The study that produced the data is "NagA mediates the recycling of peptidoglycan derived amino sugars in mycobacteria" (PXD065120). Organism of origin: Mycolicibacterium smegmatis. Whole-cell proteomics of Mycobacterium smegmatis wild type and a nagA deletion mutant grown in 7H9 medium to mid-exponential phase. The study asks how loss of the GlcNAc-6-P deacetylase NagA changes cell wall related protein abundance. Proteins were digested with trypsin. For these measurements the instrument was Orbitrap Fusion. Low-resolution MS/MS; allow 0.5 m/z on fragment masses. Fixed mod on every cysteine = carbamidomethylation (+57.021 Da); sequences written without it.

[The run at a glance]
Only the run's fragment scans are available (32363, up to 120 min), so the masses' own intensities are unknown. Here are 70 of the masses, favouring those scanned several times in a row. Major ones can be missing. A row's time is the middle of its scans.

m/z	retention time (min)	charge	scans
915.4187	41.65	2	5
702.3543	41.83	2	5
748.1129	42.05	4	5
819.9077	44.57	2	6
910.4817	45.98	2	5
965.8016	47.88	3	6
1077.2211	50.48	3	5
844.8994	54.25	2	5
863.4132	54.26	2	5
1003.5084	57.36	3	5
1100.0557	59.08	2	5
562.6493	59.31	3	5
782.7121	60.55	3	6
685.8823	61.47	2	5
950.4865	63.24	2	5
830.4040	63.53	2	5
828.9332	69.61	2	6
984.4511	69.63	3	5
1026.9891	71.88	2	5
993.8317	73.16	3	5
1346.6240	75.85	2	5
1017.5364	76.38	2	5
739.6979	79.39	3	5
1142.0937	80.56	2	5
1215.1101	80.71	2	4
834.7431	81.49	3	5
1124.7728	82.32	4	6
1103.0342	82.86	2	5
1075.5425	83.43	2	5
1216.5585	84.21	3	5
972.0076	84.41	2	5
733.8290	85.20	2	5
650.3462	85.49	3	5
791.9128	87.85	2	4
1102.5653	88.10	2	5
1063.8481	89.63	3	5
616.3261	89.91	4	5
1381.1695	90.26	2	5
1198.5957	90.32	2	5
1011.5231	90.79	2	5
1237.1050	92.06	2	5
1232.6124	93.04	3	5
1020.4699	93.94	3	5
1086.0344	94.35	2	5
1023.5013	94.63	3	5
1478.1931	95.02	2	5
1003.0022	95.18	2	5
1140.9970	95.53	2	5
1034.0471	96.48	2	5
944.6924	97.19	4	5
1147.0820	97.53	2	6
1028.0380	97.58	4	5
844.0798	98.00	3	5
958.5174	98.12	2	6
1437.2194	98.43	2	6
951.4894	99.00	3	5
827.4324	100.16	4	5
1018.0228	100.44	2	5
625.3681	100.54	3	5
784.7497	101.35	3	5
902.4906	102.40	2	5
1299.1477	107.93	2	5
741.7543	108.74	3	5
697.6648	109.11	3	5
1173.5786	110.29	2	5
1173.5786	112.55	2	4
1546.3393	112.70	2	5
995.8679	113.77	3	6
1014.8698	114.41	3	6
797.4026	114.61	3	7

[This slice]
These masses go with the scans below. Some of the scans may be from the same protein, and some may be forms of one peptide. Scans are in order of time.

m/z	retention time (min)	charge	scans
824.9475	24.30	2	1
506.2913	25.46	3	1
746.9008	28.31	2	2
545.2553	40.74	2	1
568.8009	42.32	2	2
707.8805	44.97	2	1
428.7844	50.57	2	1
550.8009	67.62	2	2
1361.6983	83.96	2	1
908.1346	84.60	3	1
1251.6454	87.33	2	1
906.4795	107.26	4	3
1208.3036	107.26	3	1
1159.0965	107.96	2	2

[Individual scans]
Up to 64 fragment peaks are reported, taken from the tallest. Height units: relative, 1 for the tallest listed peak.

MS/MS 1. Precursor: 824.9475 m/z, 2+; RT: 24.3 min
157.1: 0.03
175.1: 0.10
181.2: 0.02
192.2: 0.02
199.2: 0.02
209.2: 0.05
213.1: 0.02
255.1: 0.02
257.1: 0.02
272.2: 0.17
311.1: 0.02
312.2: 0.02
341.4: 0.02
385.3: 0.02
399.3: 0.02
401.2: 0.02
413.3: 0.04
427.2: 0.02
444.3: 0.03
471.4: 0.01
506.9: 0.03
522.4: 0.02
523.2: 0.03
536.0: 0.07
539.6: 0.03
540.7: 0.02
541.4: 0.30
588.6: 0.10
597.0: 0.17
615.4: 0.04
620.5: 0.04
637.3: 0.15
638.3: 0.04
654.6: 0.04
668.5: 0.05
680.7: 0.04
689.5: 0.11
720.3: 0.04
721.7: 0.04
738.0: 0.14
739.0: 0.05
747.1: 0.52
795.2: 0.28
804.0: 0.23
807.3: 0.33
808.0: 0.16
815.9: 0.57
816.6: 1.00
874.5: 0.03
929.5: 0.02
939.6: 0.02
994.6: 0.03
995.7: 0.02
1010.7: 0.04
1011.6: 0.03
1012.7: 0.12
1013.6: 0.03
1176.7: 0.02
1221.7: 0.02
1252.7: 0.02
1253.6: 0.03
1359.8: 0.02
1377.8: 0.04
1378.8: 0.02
Identified fragments: y1 175.1, y3 385.3, y6 668.5, y9 1012.7, y9^2+ 506.9, y12 1377.8, y12^2+ 689.5, y13^2+ 747.1, b2 272.2, b4 522.4, b5 637.3, y1-H2O 157.1, y9-H2O 994.6, y12-H2O 1359.8, b2-NH3 255.1, b5-NH3 620.5, b13^2+ or y13-H2O^2+ 738.0, parent-H2O^2+ 815.9, b5 13C 638.3, y9 13C 1013.6, y12 13C 1378.8
Candidate: RDHLDSTRPVSPLR
Confidence in the match: confident, 99%
Source protein: Cytidylate kinase (cmk, A0QYQ0)

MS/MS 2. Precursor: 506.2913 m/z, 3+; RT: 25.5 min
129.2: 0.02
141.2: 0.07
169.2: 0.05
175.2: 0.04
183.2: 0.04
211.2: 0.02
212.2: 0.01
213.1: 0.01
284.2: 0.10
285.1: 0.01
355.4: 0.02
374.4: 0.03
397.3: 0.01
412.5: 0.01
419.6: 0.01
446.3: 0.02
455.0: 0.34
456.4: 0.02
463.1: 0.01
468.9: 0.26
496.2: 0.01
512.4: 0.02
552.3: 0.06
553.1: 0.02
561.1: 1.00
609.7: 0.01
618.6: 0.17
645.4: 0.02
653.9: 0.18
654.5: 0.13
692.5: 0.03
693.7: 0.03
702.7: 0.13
Identified fragments: y1 175.2, y8^2+ 455.0, y9^2+ 512.4, y10^2+ 561.1, y10^3+ 374.4, y11^2+ 618.6, y12^2+ 653.9, y13^2+ 702.7, y13^3+ 468.9, b2 211.2, y6-NH3 692.5, a2 183.2
Candidate: LPADPDAKPRPLAR
Confidence in the match: confident, 99%
Source protein: Alcohol dehydrogenase (MSMEG_2079, A0QU52)

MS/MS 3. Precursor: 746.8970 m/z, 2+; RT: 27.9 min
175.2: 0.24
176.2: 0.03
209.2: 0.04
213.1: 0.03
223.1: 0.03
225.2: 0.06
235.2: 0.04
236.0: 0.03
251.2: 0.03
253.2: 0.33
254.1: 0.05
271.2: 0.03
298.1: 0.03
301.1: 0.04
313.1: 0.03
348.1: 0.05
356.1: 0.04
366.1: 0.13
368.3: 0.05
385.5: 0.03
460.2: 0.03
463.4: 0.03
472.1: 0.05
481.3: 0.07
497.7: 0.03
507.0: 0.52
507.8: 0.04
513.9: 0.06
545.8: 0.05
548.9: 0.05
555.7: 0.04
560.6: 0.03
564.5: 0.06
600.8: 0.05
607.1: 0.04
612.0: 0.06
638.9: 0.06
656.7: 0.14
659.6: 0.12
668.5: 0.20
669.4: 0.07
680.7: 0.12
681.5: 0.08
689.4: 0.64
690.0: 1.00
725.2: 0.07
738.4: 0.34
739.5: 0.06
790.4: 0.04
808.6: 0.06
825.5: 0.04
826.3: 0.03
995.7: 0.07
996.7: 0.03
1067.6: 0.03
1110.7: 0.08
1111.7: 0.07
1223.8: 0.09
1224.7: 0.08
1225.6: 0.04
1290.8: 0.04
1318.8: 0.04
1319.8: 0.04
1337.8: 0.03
Relative to scan 1, this peptide measures about 156.10 Da lighter. Recurring here: that scan's y1, y6, y9^2+ and y12^2+. Shifted by that mass: that scan's b4 to 366.1 (b3 here), b5 to 481.3 (b4 here).
Identified fragments: y1 175.2, y6 668.5, y9^2+ 507.0, y10^2+ 564.5, y12^2+ 689.4, b2 253.2, b3 366.1, b4 481.3, b7 825.5, b12 1318.8, y2-NH3 271.2, y3-NH3 368.3, y9-NH3 995.7, y10-NH3 1110.7, y11-NH3 1223.8, y12-H2O^2+ 680.7, b2-H2O 235.2, b3-H2O 348.1, a2 225.2, a12 1290.8, y9-NH3 13C 996.7, y10-NH3 13C 1111.7, y11-NH3 13C 1224.7, b12 13C 1319.8
Candidate: DHLDSTRPVSPLR
Confidence in the match: confident, 99%
Source protein: Cytidylate kinase (cmk, A0QYQ0)

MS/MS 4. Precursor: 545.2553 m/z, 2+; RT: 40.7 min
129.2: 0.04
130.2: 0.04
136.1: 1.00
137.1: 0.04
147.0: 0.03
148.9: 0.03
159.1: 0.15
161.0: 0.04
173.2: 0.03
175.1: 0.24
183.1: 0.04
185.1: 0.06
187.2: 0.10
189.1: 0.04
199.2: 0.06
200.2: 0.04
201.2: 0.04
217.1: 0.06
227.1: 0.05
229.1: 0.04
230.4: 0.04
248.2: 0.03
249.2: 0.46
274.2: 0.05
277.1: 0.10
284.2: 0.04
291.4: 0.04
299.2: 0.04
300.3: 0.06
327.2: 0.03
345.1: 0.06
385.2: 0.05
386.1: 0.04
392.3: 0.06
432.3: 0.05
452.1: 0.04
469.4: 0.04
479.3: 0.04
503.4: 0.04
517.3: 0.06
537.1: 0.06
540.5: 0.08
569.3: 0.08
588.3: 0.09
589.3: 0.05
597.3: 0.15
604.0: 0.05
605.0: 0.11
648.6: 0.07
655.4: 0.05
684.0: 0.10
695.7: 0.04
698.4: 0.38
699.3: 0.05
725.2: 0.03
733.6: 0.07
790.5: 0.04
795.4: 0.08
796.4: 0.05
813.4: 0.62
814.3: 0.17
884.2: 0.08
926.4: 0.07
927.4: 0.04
Identified fragments: y1 175.1, y3 469.4, y5 597.3, y5^2+ 299.2, y6 698.4, y7 813.4, y8 926.4, b2 277.1, b3 392.3, y7-H2O 795.4, a2 249.2, y6 13C 699.3, y7 13C 814.3, y8 13C 927.4
Candidate: YLDTGAMYR
Confidence in the match: confident, 99%
Source protein: Cytidylate kinase (cmk, A0QYQ0)

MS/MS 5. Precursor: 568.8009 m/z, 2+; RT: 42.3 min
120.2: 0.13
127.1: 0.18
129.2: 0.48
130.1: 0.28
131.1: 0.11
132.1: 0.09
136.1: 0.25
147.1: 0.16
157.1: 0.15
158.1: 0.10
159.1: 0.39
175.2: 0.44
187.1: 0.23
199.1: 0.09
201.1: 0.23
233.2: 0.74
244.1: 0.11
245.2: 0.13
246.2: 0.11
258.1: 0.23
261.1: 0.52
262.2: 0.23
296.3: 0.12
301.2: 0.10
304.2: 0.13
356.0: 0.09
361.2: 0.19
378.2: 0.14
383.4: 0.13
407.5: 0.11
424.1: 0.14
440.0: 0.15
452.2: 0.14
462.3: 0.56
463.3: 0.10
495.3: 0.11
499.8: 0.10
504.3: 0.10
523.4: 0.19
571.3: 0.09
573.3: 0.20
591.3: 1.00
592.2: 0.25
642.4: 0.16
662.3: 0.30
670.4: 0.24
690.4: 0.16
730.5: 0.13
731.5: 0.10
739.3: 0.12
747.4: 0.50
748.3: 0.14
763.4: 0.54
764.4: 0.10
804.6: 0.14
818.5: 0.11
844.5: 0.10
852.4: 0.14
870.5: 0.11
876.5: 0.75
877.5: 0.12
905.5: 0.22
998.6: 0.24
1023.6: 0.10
Identified fragments: y1 175.2, y2 304.2, y4 504.3, y5 591.3, y5^2+ 296.3, y6 662.3, y7 763.4, y8 876.5, y9 1023.6, b2 261.1, y1-H2O 157.1, y5-H2O 573.3, a2 233.2, immonium F 120.2, y5 13C 592.2, y7 13C 764.4, y8 13C 877.5
Candidate: IFLTASAEER
Confidence in the match: confident, 99%
Source protein: Cytidylate kinase (cmk, A0QYQ0)

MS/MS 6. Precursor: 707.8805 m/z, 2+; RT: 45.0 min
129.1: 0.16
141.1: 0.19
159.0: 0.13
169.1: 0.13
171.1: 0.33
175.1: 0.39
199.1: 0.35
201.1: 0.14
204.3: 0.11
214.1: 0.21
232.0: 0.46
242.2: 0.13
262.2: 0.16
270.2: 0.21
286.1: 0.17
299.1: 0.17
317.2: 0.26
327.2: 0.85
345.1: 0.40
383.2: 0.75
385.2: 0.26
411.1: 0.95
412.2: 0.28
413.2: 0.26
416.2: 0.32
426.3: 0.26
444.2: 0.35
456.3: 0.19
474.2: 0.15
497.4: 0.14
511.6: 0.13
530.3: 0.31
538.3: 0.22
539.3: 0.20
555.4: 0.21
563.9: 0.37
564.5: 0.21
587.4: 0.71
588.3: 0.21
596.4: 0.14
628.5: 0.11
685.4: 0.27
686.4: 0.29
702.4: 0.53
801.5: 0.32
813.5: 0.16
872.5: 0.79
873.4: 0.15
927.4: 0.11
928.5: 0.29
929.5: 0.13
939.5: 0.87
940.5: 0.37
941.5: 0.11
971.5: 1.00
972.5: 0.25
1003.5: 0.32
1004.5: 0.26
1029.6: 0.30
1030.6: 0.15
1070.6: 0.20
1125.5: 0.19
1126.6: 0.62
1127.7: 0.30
Identified fragments: y2 204.3, y6 530.3, y7 587.4, y8 702.4, y9 801.5, y10 872.5, y11 971.5, y12 1070.6, b3 232.0, b4 345.1, b5 444.2, y1-H2O 129.1, b3-H2O 214.1, b4-H2O 327.2, b5-H2O 426.3, b7-H2O 596.4, a4 317.2, a5 or y5-NH3 416.2, a8 or y8-NH3 685.4, y7 13C 588.3, y10 13C 873.4, y11 13C 972.5
Candidate: SGSLVVAVDGPAGTGK
Confidence in the match: confident, 99%
Source protein: Cytidylate kinase (cmk, A0QYQ0)

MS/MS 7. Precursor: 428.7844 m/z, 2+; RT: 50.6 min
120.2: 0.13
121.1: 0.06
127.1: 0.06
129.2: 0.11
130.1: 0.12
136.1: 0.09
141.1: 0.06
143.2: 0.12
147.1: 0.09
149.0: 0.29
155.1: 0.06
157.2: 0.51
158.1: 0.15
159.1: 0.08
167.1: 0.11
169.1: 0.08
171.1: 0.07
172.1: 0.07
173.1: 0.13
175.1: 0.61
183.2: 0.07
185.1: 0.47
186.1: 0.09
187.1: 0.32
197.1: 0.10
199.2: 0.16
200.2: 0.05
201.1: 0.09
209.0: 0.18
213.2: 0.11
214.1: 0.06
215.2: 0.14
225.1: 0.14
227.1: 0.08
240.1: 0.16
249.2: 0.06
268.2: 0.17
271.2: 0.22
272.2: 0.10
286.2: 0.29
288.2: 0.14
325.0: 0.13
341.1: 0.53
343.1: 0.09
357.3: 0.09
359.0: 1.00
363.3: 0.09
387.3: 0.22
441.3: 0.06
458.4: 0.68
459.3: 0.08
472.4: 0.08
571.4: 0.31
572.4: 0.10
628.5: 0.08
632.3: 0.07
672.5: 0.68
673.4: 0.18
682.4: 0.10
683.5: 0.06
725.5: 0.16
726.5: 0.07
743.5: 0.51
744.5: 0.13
Identified fragments: y1 175.1, y2 288.2, y3 387.3, y4 458.4, y5 571.4, y6 672.5, y7 743.5, b2 185.1, b3 286.2, b7 682.4, y2-NH3 271.2, y4-NH3 441.3, y7-H2O 725.5, b2-H2O 167.1, b3-H2O 268.2, a2 157.2, y4 13C 459.3, y5 13C 572.4, y6 13C 673.4, y7 13C 744.5
Candidate: IATLAVLR
Confidence in the match: confident, 99%
Source protein: Cytidylate kinase (cmk, A0QYQ0)

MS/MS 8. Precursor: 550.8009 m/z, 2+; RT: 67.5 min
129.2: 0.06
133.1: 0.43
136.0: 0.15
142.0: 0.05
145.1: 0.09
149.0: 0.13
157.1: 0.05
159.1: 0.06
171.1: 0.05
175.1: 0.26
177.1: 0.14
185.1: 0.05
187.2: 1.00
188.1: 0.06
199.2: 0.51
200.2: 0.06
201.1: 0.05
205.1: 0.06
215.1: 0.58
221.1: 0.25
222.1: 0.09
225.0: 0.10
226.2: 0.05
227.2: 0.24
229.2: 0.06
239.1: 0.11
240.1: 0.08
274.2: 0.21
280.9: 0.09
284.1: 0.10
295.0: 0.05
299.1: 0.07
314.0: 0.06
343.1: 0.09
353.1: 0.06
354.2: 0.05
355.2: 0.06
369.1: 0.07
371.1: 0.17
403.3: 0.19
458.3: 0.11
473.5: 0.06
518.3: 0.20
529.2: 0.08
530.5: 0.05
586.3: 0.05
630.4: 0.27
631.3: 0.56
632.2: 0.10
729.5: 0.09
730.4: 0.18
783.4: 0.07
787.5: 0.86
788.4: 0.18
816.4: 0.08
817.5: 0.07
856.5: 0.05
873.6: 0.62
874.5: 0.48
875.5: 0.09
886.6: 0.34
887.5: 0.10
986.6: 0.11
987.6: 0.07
Identified fragments: y1 175.1, y2 274.2, y3 403.3, y4 518.3, y5 631.3, y6 730.4, y7 787.5, y8 886.6, b2 215.1, b4 371.1, y1-H2O 157.1, b4-H2O 353.1, a2 187.2, a4 343.1, y5 13C 632.2, y7 13C 788.4, y8 13C 887.5
Candidate: DVVGVIDEVR
Confidence in the match: confident, 99%
Source protein: Alcohol dehydrogenase (MSMEG_2079, A0QU52)

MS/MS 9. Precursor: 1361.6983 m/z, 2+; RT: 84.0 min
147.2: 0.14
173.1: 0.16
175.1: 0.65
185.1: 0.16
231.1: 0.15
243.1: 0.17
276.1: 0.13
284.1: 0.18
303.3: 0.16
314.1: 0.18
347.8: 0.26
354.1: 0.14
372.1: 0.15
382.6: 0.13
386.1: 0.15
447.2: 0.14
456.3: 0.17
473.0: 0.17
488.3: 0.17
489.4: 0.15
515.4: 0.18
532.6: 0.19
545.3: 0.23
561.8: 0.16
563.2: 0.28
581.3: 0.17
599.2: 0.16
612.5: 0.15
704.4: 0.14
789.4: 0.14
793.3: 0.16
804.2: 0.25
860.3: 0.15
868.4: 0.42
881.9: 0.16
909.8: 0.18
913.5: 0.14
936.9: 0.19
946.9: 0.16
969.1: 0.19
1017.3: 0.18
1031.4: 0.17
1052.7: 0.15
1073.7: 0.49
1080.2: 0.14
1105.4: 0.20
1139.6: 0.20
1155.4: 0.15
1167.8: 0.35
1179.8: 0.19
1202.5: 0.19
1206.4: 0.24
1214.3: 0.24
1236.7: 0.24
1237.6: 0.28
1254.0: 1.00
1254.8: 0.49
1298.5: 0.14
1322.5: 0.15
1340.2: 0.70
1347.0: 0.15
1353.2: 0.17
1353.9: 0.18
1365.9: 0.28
Identified fragments: y1 175.1, y4 488.3, y8 868.4, y10 1052.7, y11 1139.6, y12 1236.7, y13 1365.9, y24^2+ 1254.0, b5 545.3, y22^2+ or b23^2+ 1167.8
Candidate: TDGDRVEAGLETLEPSALPPGEVTIR
Confidence in the match: probable, 90%
Source protein: Alcohol dehydrogenase (MSMEG_2079, A0QU52)

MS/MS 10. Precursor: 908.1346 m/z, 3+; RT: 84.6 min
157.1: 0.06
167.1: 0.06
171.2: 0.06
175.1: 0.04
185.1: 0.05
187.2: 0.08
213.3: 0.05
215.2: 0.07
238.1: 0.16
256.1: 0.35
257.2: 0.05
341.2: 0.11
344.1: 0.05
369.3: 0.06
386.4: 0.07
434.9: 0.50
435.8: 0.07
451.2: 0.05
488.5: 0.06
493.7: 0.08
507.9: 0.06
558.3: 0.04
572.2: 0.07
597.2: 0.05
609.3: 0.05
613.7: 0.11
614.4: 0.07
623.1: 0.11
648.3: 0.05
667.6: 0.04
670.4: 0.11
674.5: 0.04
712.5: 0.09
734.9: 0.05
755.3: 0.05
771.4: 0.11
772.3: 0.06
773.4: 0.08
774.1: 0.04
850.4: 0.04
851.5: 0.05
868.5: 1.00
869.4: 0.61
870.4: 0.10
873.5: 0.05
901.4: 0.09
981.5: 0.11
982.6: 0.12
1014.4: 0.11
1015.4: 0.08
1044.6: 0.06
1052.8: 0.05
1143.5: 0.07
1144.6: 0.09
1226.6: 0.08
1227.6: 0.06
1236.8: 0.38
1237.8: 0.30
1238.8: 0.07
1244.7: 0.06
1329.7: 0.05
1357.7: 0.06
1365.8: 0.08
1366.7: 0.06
The same neutral mass as scan 9, at another charge. Shared peaks include that scan's y1, y4, y8, y12 and y13.
Identified fragments: y1 175.1, y4 488.5, y7 771.4, y7^2+ 386.4, y8 868.5, y8^2+ 434.9, y9 981.5, y12 1236.8, y13 1365.8, b7 773.4, b9 901.4, b9^2+ 451.2, b10 1014.4, b10^2+ 507.9, b11 1143.5, b12^2+ 623.1, b13 1357.7, y1-H2O 157.1, y8-H2O 850.4, y8-NH3 851.5, b3-H2O 256.1, b7-H2O 755.3, b12-H2O 1226.6, b13-H2O^2+ 670.4, b14-H2O^2+ 734.9, b21-H2O^2+ 1044.6, y7 13C 772.3, y8 13C 869.4, b10 13C 1015.4, y12 13C 1237.8, y13 13C 1366.7
Candidate: TDGDRVEAGLETLEPSALPPGEVTIR
Confidence in the match: confident, 99%
Source protein: Alcohol dehydrogenase (MSMEG_2079, A0QU52)

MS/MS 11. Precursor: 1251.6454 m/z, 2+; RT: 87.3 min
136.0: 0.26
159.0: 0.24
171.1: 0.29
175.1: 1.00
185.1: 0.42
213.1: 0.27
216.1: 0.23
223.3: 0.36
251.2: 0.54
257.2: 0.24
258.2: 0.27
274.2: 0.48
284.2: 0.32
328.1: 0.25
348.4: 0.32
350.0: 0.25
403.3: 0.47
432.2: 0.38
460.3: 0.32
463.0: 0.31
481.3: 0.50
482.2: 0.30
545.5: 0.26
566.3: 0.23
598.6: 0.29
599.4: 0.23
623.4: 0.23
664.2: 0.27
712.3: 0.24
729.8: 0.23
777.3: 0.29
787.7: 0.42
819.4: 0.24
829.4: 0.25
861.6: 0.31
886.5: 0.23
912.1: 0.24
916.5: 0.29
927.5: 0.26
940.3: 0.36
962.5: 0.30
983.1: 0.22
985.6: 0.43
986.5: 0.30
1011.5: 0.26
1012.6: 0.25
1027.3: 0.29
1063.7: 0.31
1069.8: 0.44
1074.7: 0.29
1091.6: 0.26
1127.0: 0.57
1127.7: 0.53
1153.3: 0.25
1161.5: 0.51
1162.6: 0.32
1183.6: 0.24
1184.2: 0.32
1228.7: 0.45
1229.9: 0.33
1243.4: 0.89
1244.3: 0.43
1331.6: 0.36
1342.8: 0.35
Compared with scan 8, the neutral mass is about 1401.69 Da heavier. The peaks in common include scan 8's y1, y2, y3 and y8.
Identified fragments: y1 175.1, y2 274.2, y3 403.3, y8 886.5, y9 985.6, y11 1228.7, y17^2+ 962.5, y18^2+ 1011.5, y21^2+ 1183.6, b2 251.2, b4 481.3, b10 1161.5, y2-NH3 257.2, y6-H2O 712.3, a2 223.3, y9 13C 986.5, b10 13C 1162.6
Candidate: HLDDVTHEVDIKDVVGVIDEVR
Confidence in the match: confident, 99%
Source protein: Alcohol dehydrogenase (MSMEG_2079, A0QU52)

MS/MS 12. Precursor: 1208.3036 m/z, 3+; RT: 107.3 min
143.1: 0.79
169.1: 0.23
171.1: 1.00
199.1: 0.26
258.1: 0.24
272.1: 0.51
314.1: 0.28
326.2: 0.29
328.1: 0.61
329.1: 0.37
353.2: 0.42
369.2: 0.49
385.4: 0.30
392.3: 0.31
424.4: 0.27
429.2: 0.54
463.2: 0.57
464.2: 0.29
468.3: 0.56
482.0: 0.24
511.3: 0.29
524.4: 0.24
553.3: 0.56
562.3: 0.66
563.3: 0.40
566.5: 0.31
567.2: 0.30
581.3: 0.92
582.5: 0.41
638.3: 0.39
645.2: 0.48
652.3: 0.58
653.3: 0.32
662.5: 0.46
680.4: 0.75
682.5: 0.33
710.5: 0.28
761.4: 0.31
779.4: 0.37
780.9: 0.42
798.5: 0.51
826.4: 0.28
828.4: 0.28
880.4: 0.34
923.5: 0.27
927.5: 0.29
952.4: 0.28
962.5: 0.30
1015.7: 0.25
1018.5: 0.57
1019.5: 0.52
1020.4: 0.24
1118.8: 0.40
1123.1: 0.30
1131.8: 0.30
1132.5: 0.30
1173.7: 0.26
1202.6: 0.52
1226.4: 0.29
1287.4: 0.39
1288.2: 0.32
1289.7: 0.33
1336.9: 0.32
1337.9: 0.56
Identified fragments: y4 392.3, y5 463.2, y6 562.3, y8 798.5, y10 1018.5, y11 1131.8, y11^2+ 566.5, y13 1289.7, y21^2+ 1015.7, y28^2+ 1287.4, y29^2+ 1336.9, b2 171.1, b3 272.1, b4 369.2, b6-H2O 581.3, b7-H2O 638.3, a2 143.1, a10 923.5, y22^3+ or b16-H2O^2+ 710.5, b6-H2O 13C 582.5
Candidate: GITPDDGPVVVTGATGGVGSVGVDLLSALGYHVVASTGK
Confidence in the match: probable, 90%
Source protein: Alcohol dehydrogenase (MSMEG_2079, A0QU52)

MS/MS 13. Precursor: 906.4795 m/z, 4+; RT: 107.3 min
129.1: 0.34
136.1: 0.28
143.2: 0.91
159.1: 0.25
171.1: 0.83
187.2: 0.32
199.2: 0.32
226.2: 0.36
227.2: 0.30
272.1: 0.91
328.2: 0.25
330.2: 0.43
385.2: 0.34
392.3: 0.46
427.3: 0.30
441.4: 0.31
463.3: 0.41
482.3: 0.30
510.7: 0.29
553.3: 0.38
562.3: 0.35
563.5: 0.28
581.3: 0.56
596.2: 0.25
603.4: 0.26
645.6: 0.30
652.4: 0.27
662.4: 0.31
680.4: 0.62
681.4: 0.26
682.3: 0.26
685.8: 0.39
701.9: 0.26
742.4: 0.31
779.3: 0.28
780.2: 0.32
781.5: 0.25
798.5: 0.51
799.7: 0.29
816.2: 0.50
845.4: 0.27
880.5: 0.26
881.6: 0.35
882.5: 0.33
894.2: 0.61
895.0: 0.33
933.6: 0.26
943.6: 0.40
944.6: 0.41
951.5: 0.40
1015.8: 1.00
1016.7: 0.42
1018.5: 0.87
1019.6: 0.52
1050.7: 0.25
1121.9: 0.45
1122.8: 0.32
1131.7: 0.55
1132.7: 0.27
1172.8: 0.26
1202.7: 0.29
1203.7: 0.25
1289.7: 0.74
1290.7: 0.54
The same neutral mass as scan 12, at another charge and at about the same time. The peaks in common include scan 12's y4, y5, y6, y8, y10, y11, y13 and y21^2+.
Identified fragments: y4 392.3, y5 463.3, y6 562.3, y8 798.5, y10 1018.5, y11 1131.7, y12 1202.7, y13 1289.7, y13^2+ 645.6, y14^2+ 701.9, y18^2+ 894.2, y19^2+ 943.6, y21^2+ 1015.8, y24^2+ 1121.9, y25^2+ 1172.8, b2 171.1, b3 272.1, b10 951.5, b11 1050.7, y8-NH3 781.5, b6-H2O 581.3, b10-H2O 933.6, a2 143.2, immonium Y 136.1, y8 13C 799.7, y10 13C 1019.6, y11 13C 1132.7, y12 13C 1203.7, y13 13C 1290.7
Candidate: GITPDDGPVVVTGATGGVGSVGVDLLSALGYHVVASTGK
Confidence in the match: confident, 99%
Source protein: Alcohol dehydrogenase (MSMEG_2079, A0QU52)

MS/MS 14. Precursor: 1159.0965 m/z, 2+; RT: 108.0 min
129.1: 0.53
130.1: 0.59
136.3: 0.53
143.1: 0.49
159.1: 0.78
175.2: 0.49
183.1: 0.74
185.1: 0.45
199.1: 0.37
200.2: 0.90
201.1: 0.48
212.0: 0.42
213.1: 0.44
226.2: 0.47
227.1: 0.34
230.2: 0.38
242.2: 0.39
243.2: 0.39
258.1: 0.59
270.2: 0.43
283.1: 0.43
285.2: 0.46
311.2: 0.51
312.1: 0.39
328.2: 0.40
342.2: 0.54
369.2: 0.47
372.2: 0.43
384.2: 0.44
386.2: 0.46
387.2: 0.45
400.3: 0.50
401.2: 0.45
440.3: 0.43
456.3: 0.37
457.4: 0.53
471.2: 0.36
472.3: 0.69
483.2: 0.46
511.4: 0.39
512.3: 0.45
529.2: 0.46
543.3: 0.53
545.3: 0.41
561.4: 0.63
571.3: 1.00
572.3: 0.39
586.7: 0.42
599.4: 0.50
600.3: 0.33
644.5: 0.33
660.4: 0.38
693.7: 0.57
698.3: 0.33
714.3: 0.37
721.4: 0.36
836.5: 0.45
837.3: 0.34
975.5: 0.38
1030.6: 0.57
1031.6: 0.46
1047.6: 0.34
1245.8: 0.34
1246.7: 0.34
Identified fragments: y5 561.4, y6 660.4, y13 1245.8, b2 200.2, b3 386.2, b4 457.4, b6 599.4, b7 698.3, b4-NH3 440.3, immonium W 159.1
Candidate: AQWAAAVDCVGGATLADVLSTLK
Confidence in the match: probable, 90%
Source protein: Alcohol dehydrogenase (MSMEG_2079, A0QU52)

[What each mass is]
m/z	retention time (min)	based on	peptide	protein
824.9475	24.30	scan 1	RDHLDSTRPVSPLR	cmk
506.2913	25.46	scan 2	LPADPDAKPRPLAR	Alcohol dehydrogenase (A0QU52)
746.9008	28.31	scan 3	DHLDSTRPVSPLR	cmk
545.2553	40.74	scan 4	YLDTGAMYR	cmk
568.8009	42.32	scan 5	IFLTASAEER	cmk
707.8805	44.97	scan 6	SGSLVVAVDGPAGTGK	cmk
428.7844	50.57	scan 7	IATLAVLR	cmk
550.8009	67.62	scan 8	DVVGVIDEVR	Alcohol dehydrogenase (A0QU52)
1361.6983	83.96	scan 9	TDGDRVEAGLETLEPSALPPGEVTIR	Alcohol dehydrogenase (A0QU52)
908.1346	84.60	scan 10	TDGDRVEAGLETLEPSALPPGEVTIR	Alcohol dehydrogenase (A0QU52)
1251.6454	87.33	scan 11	HLDDVTHEVDIKDVVGVIDEVR	Alcohol dehydrogenase (A0QU52)
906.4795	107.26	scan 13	GITPDDGPVVVTGATGGVGSVGVDLLSALGYHVVASTGK	Alcohol dehydrogenase (A0QU52)
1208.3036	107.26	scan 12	GITPDDGPVVVTGATGGVGSVGVDLLSALGYHVVASTGK	Alcohol dehydrogenase (A0QU52)
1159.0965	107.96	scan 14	AQWAAAVDCVGGATLADVLSTLK	Alcohol dehydrogenase (A0QU52)

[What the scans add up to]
- Scans 1, 3, 4, 5, 6 and 7: 6 peptides of Cytidylate kinase (cmk, A0QYQ0). These scans cover residues 2-17, 32-48, 145-154 and 181-194 of its 228 residues.
- Scans 2, 8, 9, 10, 11, 12, 13 and 14: 6 peptides of Alcohol dehydrogenase (MSMEG_2079, A0QU52). These scans cover residues 11-36, 144-182, 201-237 and 295-316 of its 332 residues.